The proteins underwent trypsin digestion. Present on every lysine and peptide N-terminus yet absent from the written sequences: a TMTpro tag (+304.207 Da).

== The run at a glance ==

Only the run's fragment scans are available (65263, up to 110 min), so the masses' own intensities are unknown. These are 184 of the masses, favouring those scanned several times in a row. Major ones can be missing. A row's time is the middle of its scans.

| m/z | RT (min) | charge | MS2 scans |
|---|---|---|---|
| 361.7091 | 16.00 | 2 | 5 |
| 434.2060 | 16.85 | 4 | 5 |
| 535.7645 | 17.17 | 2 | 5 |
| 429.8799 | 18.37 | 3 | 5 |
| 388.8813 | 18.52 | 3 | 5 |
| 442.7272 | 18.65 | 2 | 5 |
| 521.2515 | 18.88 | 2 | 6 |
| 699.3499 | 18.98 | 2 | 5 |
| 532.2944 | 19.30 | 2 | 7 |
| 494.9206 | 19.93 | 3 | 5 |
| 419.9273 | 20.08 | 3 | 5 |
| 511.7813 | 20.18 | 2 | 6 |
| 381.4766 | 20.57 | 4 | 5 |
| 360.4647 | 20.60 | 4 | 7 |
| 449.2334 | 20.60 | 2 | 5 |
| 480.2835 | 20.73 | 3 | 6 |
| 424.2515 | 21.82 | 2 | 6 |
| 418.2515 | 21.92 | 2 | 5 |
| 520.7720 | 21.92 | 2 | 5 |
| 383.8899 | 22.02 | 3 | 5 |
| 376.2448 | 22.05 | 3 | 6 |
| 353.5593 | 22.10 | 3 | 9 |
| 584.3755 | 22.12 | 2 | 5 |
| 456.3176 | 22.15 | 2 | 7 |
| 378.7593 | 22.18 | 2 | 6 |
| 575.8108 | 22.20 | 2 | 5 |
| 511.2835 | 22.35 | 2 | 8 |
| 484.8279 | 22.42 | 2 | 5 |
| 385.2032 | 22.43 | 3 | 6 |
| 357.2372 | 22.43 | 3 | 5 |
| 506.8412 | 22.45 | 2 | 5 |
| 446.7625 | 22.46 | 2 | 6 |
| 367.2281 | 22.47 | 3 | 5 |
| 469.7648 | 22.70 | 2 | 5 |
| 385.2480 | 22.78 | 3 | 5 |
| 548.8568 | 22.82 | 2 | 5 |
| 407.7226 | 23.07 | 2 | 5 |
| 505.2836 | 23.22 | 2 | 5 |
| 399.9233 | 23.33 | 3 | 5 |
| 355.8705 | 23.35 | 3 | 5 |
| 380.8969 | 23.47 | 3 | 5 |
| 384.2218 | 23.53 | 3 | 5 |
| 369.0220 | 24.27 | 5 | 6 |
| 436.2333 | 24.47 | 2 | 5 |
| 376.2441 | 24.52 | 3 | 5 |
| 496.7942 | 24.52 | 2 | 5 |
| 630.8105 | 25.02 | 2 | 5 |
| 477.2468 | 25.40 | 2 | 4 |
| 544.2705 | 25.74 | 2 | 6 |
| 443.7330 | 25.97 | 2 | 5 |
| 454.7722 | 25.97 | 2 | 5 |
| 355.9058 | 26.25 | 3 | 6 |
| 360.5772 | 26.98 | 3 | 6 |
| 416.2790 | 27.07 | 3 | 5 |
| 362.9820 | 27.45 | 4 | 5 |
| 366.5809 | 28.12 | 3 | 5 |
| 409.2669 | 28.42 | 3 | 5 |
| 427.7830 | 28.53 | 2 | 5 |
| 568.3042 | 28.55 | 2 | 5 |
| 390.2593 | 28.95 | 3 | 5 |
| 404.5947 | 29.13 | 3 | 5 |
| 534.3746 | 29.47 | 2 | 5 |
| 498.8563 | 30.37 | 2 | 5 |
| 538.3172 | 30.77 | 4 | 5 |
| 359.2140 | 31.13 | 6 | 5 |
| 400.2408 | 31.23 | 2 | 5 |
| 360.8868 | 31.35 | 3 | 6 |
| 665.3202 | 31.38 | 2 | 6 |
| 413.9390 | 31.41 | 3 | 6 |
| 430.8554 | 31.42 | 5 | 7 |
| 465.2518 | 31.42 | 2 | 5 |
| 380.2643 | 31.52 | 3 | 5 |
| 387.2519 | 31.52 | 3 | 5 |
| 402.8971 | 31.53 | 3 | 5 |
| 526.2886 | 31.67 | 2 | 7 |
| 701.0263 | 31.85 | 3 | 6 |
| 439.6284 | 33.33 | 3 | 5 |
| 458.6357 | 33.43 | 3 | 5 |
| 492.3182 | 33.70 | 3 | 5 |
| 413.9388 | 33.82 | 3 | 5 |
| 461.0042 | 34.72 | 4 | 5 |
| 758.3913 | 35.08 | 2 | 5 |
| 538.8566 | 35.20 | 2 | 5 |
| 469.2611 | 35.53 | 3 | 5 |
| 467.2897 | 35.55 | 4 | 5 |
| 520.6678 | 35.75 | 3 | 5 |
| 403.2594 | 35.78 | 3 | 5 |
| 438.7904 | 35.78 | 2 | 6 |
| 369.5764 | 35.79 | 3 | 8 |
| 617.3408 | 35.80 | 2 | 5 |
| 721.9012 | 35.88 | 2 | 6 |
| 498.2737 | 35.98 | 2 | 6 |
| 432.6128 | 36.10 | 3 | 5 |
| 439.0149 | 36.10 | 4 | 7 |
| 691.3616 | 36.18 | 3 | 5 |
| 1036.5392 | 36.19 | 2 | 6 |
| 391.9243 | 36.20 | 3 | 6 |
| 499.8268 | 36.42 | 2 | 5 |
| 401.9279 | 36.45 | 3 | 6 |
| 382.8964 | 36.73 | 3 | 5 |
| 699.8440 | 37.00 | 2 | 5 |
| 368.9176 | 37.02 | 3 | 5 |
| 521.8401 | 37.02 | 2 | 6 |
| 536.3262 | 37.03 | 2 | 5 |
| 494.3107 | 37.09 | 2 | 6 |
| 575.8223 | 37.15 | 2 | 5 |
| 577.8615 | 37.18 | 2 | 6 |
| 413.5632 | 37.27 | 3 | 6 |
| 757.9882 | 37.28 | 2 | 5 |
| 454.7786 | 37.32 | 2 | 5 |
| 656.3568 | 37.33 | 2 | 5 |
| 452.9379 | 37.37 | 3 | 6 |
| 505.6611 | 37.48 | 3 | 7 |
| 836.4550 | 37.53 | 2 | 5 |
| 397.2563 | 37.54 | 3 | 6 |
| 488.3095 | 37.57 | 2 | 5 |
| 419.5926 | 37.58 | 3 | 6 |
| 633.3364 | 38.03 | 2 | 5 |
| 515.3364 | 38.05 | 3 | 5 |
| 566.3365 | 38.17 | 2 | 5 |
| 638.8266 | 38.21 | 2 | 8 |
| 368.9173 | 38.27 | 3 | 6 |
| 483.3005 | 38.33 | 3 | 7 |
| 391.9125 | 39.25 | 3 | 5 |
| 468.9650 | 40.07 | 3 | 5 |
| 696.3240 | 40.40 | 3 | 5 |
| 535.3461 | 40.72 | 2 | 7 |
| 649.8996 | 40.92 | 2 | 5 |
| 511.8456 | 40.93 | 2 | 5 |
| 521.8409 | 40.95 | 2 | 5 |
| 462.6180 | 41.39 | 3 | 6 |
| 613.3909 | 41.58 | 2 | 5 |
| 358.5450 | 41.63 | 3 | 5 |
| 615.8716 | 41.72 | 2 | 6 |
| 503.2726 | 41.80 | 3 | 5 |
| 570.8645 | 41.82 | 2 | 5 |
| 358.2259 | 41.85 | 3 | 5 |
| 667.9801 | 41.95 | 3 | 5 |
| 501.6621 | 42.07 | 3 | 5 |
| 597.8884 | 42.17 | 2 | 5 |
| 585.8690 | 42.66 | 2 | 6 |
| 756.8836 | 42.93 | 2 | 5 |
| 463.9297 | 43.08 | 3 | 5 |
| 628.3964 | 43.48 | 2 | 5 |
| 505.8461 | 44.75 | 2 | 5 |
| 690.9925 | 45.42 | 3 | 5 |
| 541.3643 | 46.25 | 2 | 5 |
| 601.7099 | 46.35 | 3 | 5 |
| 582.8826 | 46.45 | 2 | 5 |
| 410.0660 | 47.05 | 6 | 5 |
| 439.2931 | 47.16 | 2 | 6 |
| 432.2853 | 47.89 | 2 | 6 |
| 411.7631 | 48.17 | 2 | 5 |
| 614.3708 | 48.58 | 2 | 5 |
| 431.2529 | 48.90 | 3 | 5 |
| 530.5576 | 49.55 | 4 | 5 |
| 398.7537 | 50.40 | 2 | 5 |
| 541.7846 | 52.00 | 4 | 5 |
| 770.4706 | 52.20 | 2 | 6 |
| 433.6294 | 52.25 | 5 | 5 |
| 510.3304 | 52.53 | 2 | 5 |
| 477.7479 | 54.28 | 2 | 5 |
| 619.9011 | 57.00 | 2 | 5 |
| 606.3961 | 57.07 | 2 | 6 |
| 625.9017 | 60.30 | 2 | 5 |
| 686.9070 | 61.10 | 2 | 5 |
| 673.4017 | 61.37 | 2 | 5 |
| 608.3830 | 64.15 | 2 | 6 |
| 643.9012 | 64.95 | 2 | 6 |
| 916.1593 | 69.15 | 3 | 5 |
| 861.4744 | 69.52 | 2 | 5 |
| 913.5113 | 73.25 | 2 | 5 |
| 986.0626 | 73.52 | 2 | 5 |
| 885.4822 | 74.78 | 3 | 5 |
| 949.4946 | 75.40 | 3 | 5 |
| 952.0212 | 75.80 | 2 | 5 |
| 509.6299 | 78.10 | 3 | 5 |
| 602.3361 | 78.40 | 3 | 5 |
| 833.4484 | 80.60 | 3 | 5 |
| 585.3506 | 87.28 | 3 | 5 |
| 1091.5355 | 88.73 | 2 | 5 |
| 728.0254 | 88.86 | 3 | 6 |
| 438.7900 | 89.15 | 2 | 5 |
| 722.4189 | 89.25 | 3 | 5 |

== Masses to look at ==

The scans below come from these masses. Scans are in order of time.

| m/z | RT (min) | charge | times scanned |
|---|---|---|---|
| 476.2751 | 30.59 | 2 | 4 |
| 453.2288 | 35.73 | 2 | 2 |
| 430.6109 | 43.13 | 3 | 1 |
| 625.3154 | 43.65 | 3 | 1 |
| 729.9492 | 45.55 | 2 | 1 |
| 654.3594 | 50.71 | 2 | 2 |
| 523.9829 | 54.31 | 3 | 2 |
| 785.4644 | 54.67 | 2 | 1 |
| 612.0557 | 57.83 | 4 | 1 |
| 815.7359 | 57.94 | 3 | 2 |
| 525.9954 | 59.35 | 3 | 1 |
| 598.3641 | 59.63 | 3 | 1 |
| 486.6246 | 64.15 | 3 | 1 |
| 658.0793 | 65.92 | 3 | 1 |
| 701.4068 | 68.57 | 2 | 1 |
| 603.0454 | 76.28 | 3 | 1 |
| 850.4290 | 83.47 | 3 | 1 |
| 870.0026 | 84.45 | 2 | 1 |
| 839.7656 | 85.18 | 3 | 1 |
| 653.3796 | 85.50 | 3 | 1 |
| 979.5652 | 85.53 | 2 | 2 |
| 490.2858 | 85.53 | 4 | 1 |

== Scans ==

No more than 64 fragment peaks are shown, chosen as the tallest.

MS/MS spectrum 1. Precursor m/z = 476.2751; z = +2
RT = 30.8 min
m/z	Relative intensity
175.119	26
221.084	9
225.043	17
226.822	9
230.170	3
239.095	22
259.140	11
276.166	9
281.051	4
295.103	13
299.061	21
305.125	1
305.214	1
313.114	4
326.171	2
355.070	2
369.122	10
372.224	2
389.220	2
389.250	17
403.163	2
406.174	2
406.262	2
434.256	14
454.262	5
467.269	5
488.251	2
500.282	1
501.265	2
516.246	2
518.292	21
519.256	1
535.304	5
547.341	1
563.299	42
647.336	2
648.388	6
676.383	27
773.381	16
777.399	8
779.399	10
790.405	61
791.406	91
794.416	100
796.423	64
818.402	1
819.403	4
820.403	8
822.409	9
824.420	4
Putative peptide: unassigned

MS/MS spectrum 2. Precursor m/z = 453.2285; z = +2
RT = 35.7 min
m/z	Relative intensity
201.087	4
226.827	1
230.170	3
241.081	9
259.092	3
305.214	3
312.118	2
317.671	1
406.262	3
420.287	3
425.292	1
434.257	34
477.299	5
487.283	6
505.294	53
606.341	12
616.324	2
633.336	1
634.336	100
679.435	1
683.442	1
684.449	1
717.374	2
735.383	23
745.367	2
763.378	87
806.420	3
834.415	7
Putative peptide: no reliable match

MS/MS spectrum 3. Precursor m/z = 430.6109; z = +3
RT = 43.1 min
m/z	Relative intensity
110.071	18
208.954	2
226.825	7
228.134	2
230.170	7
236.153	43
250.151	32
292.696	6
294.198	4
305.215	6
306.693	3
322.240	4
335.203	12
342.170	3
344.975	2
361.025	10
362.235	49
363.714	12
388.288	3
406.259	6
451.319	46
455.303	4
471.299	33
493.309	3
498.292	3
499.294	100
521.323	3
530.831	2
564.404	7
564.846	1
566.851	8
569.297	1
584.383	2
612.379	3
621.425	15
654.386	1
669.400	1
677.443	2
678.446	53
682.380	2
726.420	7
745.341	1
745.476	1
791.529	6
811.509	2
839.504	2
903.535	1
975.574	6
Putative peptide: GHIGGIK
Reliability: 99%
Also possible: none
Annotated peaks: 451.319 y1; 564.404 y2; 621.425 y3; 678.446 y4; 791.529 y5; 362.235 b1; 499.294 b2; 250.151 b2²⁺; 612.379 b3; 306.693 b3²⁺; 669.400 b4; 335.203 b4²⁺; 726.420 b5; 363.714 b5²⁺; 839.504 b6; 471.299 a2; 584.383 a3; 811.509 a6; 228.134 IGG internal; 110.071 H immonium; 305.215 tag ion

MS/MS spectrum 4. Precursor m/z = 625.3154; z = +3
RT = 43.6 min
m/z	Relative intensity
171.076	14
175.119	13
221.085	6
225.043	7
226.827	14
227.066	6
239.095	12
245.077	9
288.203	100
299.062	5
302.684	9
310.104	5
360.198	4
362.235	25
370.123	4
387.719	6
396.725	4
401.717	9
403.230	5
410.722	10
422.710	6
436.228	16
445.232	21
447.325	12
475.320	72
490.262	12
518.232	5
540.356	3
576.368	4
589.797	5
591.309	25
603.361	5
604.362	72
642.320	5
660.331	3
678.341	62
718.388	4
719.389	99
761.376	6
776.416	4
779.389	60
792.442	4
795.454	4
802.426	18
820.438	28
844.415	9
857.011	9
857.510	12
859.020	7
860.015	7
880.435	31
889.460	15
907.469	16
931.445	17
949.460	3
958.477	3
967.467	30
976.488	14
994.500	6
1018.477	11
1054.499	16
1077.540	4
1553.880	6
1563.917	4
Putative peptide: GIEDTSSTTSTSDLR
Reliability: 99%
Also possible: none
Annotated peaks: 175.119 y1; 288.203 y2; 403.230 y3; 490.262 y4; 591.309 y5; 678.341 y6; 779.389 y7; 880.435 y8; 967.467 y9; 1054.499 y10; 362.235 b1; 475.320 b2; 604.362 b3; 719.389 b4; 820.438 b5; 907.469 b6; 994.500 b7; 660.331 y6-H2O; 761.376 y7-H2O; 949.460 y9-H2O; 802.426 b5-H2O; 889.460 b6-H2O; 976.488 b7-H2O; 1077.540 b8-H2O; 447.325 a2; 576.368 a3; 792.442 a5; 227.066 ED-H2O internal; 245.077 ED internal

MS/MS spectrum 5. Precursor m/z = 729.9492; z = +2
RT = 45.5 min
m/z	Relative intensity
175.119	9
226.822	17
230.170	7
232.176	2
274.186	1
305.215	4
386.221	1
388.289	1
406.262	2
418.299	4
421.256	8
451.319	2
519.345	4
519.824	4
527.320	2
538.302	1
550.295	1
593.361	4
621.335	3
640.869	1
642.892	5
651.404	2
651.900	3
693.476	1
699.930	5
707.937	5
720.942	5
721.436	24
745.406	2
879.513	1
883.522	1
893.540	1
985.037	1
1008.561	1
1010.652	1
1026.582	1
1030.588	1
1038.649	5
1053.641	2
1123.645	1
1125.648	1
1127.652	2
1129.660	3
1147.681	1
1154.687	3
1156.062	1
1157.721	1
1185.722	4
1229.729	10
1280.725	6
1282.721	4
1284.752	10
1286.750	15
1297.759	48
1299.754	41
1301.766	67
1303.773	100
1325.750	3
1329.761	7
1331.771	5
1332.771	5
Putative peptide: TKAEFVR
Reliability: 99%
Also possible: none
Annotated peaks: 175.119 y1; 274.186 y2; 421.256 y3; 550.295 y4; 621.335 y5; 1053.641 y6; 527.320 y6²⁺; 406.262 b1; 1038.649 b4; 519.824 b4²⁺; 1185.722 b5; 593.361 b5²⁺; 642.892 b6²⁺; 1010.652 a4; 1157.721 a5; 720.942 p-H2O²⁺; 721.436 p-NH3²⁺; 305.215 tag ion

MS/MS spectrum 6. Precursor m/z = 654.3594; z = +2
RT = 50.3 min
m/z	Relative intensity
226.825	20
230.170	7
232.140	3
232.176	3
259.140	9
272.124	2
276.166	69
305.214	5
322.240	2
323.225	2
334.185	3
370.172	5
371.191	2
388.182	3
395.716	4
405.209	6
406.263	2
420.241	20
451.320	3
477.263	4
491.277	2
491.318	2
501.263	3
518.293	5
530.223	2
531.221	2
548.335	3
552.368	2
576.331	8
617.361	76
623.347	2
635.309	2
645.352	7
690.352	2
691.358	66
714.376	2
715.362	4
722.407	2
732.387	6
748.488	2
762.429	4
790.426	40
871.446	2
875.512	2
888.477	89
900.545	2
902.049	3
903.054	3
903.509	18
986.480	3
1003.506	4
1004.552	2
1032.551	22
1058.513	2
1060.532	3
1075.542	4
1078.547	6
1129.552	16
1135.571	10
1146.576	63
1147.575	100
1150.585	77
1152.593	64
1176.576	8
Putative peptide: DGVDVIETR
Reliability: 99%
Also possible: none
Annotated peaks: 276.166 y2; 405.209 y3; 518.293 y4; 617.361 y5; 732.387 y6; 888.477 y8; 420.241 b1; 477.263 b2; 576.331 b3; 691.358 b4; 790.426 b5; 903.509 b6; 1032.551 b7; 259.140 y2-NH3; 388.182 y3-NH3; 501.263 y4-NH3; 714.376 y6-H2O; 715.362 y6-NH3; 871.446 y8-NH3; 548.335 a3; 762.429 a5; 875.512 a6; 1004.552 a7; 645.352 p-H2O²⁺; 272.124 GVD internal; 371.191 GVDV internal; 305.214 tag ion

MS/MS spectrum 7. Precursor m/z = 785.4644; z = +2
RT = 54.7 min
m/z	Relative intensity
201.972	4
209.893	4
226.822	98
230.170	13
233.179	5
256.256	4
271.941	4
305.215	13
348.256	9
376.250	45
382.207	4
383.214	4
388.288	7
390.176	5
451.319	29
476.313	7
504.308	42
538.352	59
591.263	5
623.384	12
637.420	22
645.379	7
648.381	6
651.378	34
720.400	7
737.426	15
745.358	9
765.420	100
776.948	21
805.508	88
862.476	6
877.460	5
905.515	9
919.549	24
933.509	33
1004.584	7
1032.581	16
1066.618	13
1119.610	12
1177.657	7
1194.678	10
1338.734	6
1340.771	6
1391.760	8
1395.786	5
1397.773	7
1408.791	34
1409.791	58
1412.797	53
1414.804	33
Putative peptide: AQFNPAVSK
Reliability: 99%
Also possible: none
Annotated peaks: 451.319 y1; 538.352 y2; 637.420 y3; 805.508 y5; 919.549 y6; 1066.618 y7; 1194.678 y8; 376.250 b1; 504.308 b2; 651.378 b3; 765.420 b4; 862.476 b5; 933.509 b6; 1032.581 b7; 1119.610 b8; 1177.657 y8-NH3; 348.256 a1; 476.313 a2; 623.384 a3; 737.426 a4; 905.515 a6; 1004.584 a7; 776.948 p-NH3²⁺; 382.207 NPAV internal; 390.176 QFN internal; 305.215 tag ion

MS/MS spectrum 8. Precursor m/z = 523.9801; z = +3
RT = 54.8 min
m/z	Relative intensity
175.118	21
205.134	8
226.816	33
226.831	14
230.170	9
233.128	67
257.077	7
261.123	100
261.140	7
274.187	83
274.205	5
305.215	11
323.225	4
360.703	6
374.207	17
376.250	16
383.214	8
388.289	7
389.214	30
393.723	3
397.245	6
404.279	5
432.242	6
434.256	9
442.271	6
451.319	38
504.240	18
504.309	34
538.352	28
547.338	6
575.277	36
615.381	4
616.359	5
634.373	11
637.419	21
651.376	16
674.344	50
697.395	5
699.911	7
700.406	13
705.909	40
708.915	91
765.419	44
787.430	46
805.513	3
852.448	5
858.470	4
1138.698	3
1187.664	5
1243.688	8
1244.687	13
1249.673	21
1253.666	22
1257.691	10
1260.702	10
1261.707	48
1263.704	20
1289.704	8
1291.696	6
The same neutral mass as scan 7, in a different charge state and at about the same time. Recurring here: scan 7's b1, b2, b3, b4, y1, y2, y3 and y5.
Putative peptide: AQFNPAVSK
Reliability: 99%
Also possible: none
Annotated peaks: 451.319 y1; 538.352 y2; 637.419 y3; 805.513 y5; 376.250 b1; 504.309 b2; 651.376 b3; 765.419 b4; 305.215 tag ion

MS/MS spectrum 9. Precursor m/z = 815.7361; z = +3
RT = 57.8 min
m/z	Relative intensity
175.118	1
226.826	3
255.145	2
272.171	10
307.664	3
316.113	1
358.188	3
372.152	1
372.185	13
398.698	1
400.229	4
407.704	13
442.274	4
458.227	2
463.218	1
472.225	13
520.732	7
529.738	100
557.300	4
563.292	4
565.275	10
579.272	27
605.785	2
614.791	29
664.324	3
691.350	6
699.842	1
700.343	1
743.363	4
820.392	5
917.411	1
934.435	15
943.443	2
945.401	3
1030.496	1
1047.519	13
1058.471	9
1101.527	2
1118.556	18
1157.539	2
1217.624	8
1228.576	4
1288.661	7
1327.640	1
Putative peptide: HDGEAEDVAVALNEQYQPR
Reliability: 99%
Also possible: none
Annotated peaks: 175.118 y1; 272.171 y2; 400.229 y3; 563.292 y4; 691.350 y5; 820.392 y6; 934.435 y7; 1047.519 y8; 1118.556 y9; 1217.624 y10; 1288.661 y11; 442.274 b1; 557.300 b2; 307.664 b3²⁺; 743.363 b4; 372.185 b4²⁺; 407.704 b5²⁺; 943.443 b6; 472.225 b6²⁺; 1058.471 b7; 529.738 b7²⁺; 1157.539 b8; 579.272 b8²⁺; 1228.576 b9; 614.791 b9²⁺; 1327.640 b10; 664.324 b10²⁺; 699.842 b11²⁺; 255.145 y2-NH3; 917.411 y7-NH3; 1030.496 y8-NH3; 1101.527 y9-NH3; 398.698 b5-H2O²⁺; 463.218 b6-H2O²⁺; 520.732 b7-H2O²⁺; 605.785 b9-H2O²⁺; 316.113 AED internal; 372.152 NEQ internal; 700.343 b11²⁺+i

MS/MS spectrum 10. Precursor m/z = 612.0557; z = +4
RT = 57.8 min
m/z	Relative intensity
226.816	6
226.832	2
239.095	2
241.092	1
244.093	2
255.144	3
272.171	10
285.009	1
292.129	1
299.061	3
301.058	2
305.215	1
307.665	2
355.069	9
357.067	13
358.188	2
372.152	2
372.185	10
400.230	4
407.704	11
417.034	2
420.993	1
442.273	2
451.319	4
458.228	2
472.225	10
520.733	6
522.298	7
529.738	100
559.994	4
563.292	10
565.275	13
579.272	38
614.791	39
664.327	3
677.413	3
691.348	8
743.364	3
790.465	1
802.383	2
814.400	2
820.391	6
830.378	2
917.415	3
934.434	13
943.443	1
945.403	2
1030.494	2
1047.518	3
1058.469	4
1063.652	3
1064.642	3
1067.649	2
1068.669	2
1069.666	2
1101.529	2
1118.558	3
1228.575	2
The same neutral mass as scan 9, at another charge and at about the same time. The peaks in common include that scan's y2, y3, y4, y5, y6, y7, y8 and y9.
Putative peptide: HDGEAEDVAVALNEQYQPR
Reliability: 99%
Also possible: none
Annotated peaks: 272.171 y2; 400.230 y3; 563.292 y4; 691.348 y5; 820.391 y6; 934.434 y7; 1047.518 y8; 1118.558 y9; 442.273 b1; 307.665 b3²⁺; 743.364 b4; 372.185 b4²⁺; 814.400 b5; 407.704 b5²⁺; 943.443 b6; 472.225 b6²⁺; 1058.469 b7; 529.738 b7²⁺; 579.272 b8²⁺; 1228.575 b9; 614.791 b9²⁺; 664.327 b10²⁺; 255.144 y2-NH3; 802.383 y6-H2O; 917.415 y7-NH3; 1030.494 y8-NH3; 1101.529 y9-NH3; 520.733 b7-H2O²⁺; 244.093 NE internal; 292.129 QY internal; 372.152 NEQ internal; 305.215 tag ion

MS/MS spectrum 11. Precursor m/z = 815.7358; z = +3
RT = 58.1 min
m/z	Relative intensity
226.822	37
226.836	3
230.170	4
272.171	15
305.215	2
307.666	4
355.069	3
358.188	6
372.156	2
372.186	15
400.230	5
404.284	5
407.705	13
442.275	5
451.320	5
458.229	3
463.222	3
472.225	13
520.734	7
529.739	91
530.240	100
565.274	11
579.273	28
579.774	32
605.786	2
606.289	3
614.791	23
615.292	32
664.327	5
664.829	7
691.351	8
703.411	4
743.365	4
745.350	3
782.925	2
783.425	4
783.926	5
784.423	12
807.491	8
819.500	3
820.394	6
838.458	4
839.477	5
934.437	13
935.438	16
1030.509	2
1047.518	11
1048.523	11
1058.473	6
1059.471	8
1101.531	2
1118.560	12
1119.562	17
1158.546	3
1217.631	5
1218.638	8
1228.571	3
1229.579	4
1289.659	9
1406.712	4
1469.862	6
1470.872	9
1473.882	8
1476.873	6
The same precursor as scan 9 and at about the same time. Shared peaks include that scan's y2, y3, y5, y6, y7, y8, y9 and y10.
Putative peptide: HDGEAEDVAVALNEQYQPR
Reliability: 99%
Also possible: none
Annotated peaks: 272.171 y2; 400.230 y3; 691.351 y5; 820.394 y6; 934.437 y7; 1047.518 y8; 1118.560 y9; 1217.631 y10; 442.275 b1; 307.666 b3²⁺; 743.365 b4; 372.186 b4²⁺; 407.705 b5²⁺; 472.225 b6²⁺; 1058.473 b7; 529.739 b7²⁺; 579.273 b8²⁺; 1228.571 b9; 614.791 b9²⁺; 664.327 b10²⁺; 1101.531 y9-NH3; 463.222 b6-H2O²⁺; 520.734 b7-H2O²⁺; 605.786 b9-H2O²⁺; 305.215 tag ion; 530.240 b7²⁺+i; 579.774 b8²⁺+i; 606.289 b9-H2O²⁺+i; 615.292 b9²⁺+i; 664.829 b10²⁺+i; 1048.523 y8+i; 1059.471 b7+i; 1119.562 y9+i; 1229.579 b9+i

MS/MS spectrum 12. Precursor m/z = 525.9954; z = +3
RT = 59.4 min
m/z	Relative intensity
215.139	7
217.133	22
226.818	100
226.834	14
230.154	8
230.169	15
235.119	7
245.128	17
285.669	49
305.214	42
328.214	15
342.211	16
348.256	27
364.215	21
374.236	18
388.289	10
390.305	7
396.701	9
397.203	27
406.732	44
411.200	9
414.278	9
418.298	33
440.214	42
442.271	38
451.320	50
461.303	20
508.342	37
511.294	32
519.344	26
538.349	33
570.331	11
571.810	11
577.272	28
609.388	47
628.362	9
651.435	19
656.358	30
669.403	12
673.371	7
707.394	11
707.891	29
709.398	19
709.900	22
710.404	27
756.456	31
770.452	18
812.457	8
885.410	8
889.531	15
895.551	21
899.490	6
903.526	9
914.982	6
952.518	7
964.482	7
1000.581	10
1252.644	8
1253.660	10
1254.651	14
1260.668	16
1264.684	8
Putative peptide: HQLEILSK
Reliability: 99%
Also possible: none
Annotated peaks: 451.320 y1; 538.349 y2; 651.435 y3; 442.271 b1; 570.331 b2; 285.669 b2²⁺; 342.211 b3²⁺; 812.457 b4; 406.732 b4²⁺; 414.278 a1; 305.214 tag ion

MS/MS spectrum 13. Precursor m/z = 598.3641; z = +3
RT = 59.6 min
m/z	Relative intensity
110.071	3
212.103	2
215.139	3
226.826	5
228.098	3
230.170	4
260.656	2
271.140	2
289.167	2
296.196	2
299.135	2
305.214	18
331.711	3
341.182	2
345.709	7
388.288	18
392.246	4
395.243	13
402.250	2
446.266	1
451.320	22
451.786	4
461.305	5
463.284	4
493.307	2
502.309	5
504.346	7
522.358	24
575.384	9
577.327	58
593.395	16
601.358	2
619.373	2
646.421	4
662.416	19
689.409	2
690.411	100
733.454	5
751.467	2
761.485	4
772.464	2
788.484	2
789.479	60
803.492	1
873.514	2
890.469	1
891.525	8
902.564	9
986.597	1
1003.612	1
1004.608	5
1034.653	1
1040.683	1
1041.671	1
Putative peptide: NSIVALHM[Oxidation]RK
Reliability: 25%
Also possible: NSIAVLHM[Oxidation]RK [10%]
Two adjacent residues could be the other way round.
Annotated peaks (first sequence): 451.320 y1; 446.266 y4²⁺; 1004.608 y5; 619.373 b3; 789.479 b5; 902.564 b6; 601.358 b3-H2O; 761.485 a5; 110.071 H immonium; 305.214 tag ion

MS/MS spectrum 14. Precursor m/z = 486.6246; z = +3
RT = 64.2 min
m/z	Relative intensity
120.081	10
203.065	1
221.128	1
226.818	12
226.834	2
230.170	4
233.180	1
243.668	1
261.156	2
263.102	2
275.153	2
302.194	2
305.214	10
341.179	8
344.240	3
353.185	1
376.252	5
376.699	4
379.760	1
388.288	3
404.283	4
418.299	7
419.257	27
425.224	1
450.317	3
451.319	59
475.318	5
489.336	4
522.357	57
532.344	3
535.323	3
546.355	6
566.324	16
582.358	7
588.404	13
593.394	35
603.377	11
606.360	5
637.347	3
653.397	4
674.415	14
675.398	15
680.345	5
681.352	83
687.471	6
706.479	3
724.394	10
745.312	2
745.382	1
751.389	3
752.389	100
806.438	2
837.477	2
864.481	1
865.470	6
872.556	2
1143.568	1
Putative peptide: NFDALAAK
Reliability: 99%
Also possible: none
Annotated peaks: 451.319 y1; 522.357 y2; 593.394 y3; 706.479 y4; 419.257 b1; 566.324 b2; 681.352 b3; 752.389 b4; 865.470 b5; 724.394 a4; 837.477 a5; 263.102 FD internal; 120.081 F immonium; 305.214 tag ion

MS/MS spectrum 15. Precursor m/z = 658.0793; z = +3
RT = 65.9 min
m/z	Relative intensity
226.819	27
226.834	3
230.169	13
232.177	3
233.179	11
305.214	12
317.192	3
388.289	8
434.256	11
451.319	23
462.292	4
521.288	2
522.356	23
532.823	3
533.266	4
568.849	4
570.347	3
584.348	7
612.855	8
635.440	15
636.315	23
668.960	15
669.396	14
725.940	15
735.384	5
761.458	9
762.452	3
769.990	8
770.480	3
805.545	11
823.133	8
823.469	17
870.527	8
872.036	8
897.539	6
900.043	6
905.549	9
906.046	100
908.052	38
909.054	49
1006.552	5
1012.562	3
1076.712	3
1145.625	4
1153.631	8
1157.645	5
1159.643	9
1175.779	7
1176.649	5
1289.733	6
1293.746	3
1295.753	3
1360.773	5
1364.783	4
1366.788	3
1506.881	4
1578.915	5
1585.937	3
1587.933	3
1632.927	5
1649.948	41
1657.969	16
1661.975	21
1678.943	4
Putative peptide: ESDVKGLLAK
Reliability: 99%
Also possible: none
Annotated peaks: 451.319 y1; 522.356 y2; 635.440 y3; 805.545 y5; 668.960 y7²⁺; 769.990 y9²⁺; 434.256 b1; 521.288 b2; 636.315 b3; 735.384 b4; 584.348 b5²⁺; 612.855 b6²⁺; 669.396 b7²⁺; 725.940 b8²⁺; 761.458 b9²⁺; 305.214 tag ion

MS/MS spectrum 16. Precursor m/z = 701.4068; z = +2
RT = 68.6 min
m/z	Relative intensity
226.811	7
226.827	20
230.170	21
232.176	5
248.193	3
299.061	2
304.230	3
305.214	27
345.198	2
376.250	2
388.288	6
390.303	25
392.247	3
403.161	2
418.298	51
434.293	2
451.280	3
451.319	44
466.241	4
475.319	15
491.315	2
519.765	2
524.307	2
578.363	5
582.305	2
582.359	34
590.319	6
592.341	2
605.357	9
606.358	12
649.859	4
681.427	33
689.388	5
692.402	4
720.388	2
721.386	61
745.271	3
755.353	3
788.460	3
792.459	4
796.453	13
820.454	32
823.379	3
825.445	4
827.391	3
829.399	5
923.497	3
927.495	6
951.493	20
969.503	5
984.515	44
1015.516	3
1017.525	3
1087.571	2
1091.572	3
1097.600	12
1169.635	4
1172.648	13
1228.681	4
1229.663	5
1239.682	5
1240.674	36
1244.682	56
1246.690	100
Putative peptide: IGMDVMK
Reliability: 50%
Also possible: LGMDVMK [50%]
I/L variants: identical fragment masses.
Annotated peaks (first sequence): 451.319 y1; 582.359 y2; 681.427 y3; 796.453 y4; 927.495 y5; 984.515 y6; 418.298 b1; 475.319 b2; 606.358 b3; 721.386 b4; 820.454 b5; 951.493 b6; 434.293 y1-NH3; 390.303 a1; 578.363 a3; 792.459 a5; 923.497 a6; 692.402 p-H2O²⁺; 403.161 GMDV internal; 305.214 tag ion

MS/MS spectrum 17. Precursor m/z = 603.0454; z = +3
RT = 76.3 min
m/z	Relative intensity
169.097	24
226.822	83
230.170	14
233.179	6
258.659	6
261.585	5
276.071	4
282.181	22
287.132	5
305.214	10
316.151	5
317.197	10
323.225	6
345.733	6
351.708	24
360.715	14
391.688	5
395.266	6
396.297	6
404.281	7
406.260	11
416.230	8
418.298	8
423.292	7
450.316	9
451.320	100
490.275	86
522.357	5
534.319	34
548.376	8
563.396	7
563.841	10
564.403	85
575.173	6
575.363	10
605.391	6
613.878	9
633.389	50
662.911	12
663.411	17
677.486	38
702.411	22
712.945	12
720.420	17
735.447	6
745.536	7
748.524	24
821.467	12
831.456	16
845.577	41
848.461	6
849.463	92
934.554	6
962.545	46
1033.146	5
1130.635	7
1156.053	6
Putative peptide: TQVSELPAIIK
Reliability: 99%
Also possible: none
Annotated peaks: 451.320 y1; 564.403 y2; 677.486 y3; 748.524 y4; 845.577 y5; 423.292 y5²⁺; 406.260 b1; 534.319 b2; 633.389 b3; 720.420 b4; 849.463 b5; 962.545 b6; 1130.635 b8; 702.411 b4-H2O; 831.456 b5-H2O; 605.391 a3; 821.467 a5; 934.554 a6; 169.097 PA internal; 282.181 LPA internal; 316.151 VSE internal; 395.266 LPAI internal; 305.214 tag ion

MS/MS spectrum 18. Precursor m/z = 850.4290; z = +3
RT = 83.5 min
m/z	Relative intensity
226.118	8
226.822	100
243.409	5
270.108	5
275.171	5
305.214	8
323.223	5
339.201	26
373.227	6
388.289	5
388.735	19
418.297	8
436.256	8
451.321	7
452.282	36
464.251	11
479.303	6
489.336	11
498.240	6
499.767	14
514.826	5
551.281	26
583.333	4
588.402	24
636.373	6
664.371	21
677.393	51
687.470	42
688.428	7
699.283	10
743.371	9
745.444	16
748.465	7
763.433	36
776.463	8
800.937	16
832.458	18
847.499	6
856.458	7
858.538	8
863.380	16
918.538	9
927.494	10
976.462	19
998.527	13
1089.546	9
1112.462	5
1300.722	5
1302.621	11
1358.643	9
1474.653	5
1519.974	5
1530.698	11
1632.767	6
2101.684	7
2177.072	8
Putative peptide: FPQVAATGDGPDIIFW[Dioxidation]AHDR
Reliability: 90%
Also possible: none
Annotated peaks: 498.240 y4; 863.380 y6; 976.462 y7; 1089.546 y8; 1358.643 y11; 1530.698 y13; 452.282 b1; 677.393 b3; 776.463 b4; 847.499 b5; 918.538 b6; 699.283 y5-NH3; 748.465 a4; 270.108 DGP internal; 305.214 tag ion

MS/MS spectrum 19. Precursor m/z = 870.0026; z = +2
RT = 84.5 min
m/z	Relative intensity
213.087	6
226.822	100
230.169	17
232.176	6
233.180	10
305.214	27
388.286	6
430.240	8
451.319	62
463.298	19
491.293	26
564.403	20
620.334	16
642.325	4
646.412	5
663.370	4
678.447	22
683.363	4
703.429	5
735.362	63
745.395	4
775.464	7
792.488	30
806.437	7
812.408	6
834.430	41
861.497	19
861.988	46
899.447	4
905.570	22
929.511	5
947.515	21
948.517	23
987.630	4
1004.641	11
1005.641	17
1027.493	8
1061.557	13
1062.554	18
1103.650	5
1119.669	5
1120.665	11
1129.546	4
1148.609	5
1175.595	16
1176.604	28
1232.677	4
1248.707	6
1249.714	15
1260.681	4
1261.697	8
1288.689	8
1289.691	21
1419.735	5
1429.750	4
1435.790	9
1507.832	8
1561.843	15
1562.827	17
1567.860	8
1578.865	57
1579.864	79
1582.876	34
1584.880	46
Putative peptide: WEDVLNNIK
Reliability: 95%
Also possible: none
Annotated peaks: 451.319 y1; 564.403 y2; 678.447 y3; 792.488 y4; 905.570 y5; 1004.641 y6; 1119.669 y7; 1248.707 y8; 491.293 b1; 620.334 b2; 735.362 b3; 834.430 b4; 947.515 b5; 1061.557 b6; 1175.595 b7; 1288.689 b8; 775.464 y4-NH3; 929.511 b5-H2O; 463.298 a1; 806.437 a4; 1260.681 a8; 305.214 tag ion; 948.517 b5+i

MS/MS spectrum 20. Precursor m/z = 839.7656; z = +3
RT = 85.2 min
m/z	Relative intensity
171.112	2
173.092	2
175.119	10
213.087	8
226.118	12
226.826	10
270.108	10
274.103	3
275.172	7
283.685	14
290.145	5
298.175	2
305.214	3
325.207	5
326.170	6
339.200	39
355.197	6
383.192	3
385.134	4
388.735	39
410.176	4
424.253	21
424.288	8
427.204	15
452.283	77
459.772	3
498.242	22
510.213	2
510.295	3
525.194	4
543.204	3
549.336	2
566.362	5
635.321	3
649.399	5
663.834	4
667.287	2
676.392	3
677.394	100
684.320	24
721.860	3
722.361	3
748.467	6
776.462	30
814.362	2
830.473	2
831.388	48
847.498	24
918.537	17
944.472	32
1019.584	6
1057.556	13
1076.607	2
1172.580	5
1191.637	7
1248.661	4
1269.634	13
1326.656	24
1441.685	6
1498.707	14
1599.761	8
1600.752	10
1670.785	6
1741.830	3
Relative to scan 18, the neutral mass is about 31.99 Da lighter. Recurring here: that scan's b1, b3, b4, b5, b6 and y4. Shifted by that mass: scan 18's y6 to 831.388, y7 to 944.472, y8 to 1057.556, y11 to 1326.656, y13 to 1498.707.
Putative peptide: FPQVAATGDGPDIIFWAHDR
Reliability: 99%
Also possible: none
Annotated peaks: 175.119 y1; 290.145 y2; 427.204 y3; 498.242 y4; 684.320 y5; 831.388 y6; 944.472 y7; 1057.556 y8; 1172.580 y9; 1269.634 y10; 635.321 y10²⁺; 1326.656 y11; 663.834 y11²⁺; 1441.685 y12; 1498.707 y13; 1599.761 y14; 1670.785 y15; 1741.830 y16; 452.283 b1; 549.336 b2; 677.394 b3; 776.462 b4; 847.498 b5; 918.537 b6; 1019.584 b7; 1076.607 b8; 1191.637 b9; 1248.661 b10; 410.176 y3-NH3; 814.362 y6-NH3; 830.473 b5-NH3; 424.288 a1; 649.399 a3; 748.467 a4; 171.112 VA internal; 173.092 AT internal; 213.087 PD internal; 226.118 PQ internal; 270.108 DGP internal; 274.103 TGD internal; 326.170 PDI internal; 383.192 GPDI internal; 385.134 DGPD internal; 510.213 WAHD internal; 305.214 tag ion; 1600.752 y14+i

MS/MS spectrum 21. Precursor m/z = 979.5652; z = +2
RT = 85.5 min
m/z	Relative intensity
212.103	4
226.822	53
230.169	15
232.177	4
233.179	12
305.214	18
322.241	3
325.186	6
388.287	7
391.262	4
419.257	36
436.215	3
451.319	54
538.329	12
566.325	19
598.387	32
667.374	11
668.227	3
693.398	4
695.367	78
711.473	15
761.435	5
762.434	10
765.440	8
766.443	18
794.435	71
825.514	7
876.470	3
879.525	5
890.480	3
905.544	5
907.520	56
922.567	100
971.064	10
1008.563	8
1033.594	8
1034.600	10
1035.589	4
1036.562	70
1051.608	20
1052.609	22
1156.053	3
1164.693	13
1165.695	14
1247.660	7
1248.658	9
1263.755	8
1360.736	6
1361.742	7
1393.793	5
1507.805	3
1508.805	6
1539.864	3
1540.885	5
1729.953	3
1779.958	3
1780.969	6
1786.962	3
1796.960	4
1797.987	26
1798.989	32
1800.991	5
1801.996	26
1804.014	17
Putative peptide: NFEVIEPNLFK
Reliability: 99%
Also possible: none
Annotated peaks: 451.319 y1; 598.387 y2; 711.473 y3; 825.514 y4; 922.567 y5; 1051.608 y6; 1164.693 y7; 1263.755 y8; 1539.864 y10; 419.257 b1; 566.325 b2; 695.367 b3; 794.435 b4; 907.520 b5; 1036.562 b6; 1247.660 b8; 1360.736 b9; 1507.805 b10; 905.544 y5-NH3; 1033.594 y6-H2O; 761.435 y10-H2O²⁺; 391.262 a1; 538.329 a2; 667.374 a3; 766.443 a4; 879.525 a5; 1008.563 a6; 212.103 PN internal; 325.186 PNL internal; 305.214 tag ion; 1034.600 y6-H2O+i; 1052.609 y6+i; 1165.695 y7+i; 1248.658 b8+i; 1361.742 b9+i

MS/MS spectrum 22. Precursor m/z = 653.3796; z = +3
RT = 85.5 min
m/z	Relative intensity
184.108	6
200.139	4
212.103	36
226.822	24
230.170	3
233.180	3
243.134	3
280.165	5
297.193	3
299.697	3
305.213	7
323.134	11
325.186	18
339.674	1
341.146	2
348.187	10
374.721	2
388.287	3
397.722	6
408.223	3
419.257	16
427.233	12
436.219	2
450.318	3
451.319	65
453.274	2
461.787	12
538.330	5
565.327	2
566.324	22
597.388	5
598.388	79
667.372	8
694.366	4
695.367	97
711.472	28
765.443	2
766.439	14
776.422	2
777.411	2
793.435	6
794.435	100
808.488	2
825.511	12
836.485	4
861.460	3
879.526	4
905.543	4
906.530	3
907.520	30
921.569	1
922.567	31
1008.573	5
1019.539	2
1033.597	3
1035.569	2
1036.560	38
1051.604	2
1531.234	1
Same neutral mass as scan 21, in a different charge state and at about the same time. Recurring here: scan 21's b5, b6, y1, y2, y3, y4, y5 and y6.
Putative peptide: NFEVIEPNLFK
Reliability: 99%
Also possible: none
Annotated peaks: 451.319 y1; 598.388 y2; 299.697 y2²⁺; 711.472 y3; 825.511 y4; 922.567 y5; 461.787 y5²⁺; 1051.604 y6; 419.257 b1; 566.324 b2; 695.367 b3; 794.435 b4; 907.520 b5; 1036.560 b6; 808.488 y4-NH3; 905.543 y5-NH3; 453.274 y5-NH3²⁺; 1033.597 y6-H2O; 776.422 b4-H2O; 777.411 b4-NH3; 1019.539 b6-NH3; 538.330 a2; 667.372 a3; 766.439 a4; 879.526 a5; 1008.573 a6; 184.108 PN-CO internal; 212.103 PN internal; 243.134 IE internal; 323.134 EPN-H2O internal; 325.186 PNL internal; 341.146 EPN internal; 305.213 tag ion

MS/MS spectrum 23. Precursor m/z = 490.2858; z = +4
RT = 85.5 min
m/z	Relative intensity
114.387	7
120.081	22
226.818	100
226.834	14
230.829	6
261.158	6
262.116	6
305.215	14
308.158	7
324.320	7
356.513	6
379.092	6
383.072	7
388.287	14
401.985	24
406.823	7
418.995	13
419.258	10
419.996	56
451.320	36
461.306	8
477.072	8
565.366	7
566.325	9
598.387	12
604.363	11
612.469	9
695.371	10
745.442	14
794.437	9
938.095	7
The same neutral mass as scan 21, in a different charge state and at about the same time. Recurring here: that scan's b1, b2, b3, b4, y1 and y2.
Putative peptide: NFEVIEPNLFK
Reliability: 99%
Also possible: none
Annotated peaks: 451.320 y1; 598.387 y2; 419.258 b1; 566.325 b2; 695.371 b3; 794.437 b4; 120.081 F immonium; 305.215 tag ion

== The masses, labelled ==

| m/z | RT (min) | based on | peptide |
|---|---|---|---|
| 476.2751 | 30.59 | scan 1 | unknown |
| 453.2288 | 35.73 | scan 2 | unknown |
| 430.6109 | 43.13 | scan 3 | GHIGGIK |
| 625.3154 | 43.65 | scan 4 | GIEDTSSTTSTSDLR |
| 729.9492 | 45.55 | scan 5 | TKAEFVR |
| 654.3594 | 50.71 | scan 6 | DGVDVIETR |
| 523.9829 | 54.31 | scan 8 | AQFNPAVSK |
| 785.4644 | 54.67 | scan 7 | AQFNPAVSK |
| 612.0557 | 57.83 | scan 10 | HDGEAEDVAVALNEQYQPR |
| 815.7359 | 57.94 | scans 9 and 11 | HDGEAEDVAVALNEQYQPR |
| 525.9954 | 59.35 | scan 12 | HQLEILSK |
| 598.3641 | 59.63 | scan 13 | NSIVALHM[Oxidation]RK (only a guess) |
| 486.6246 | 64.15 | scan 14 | NFDALAAK |
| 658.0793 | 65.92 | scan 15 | ESDVKGLLAK |
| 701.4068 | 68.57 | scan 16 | IGMDVMK (I or L uncertain) |
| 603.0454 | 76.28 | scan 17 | TQVSELPAIIK |
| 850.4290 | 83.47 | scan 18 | FPQVAATGDGPDIIFW[Dioxidation]AHDR |
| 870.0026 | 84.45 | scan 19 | WEDVLNNIK |
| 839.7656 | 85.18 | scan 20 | FPQVAATGDGPDIIFWAHDR |
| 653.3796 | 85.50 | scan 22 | NFEVIEPNLFK |
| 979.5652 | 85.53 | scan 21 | NFEVIEPNLFK |
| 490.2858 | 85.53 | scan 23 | NFEVIEPNLFK |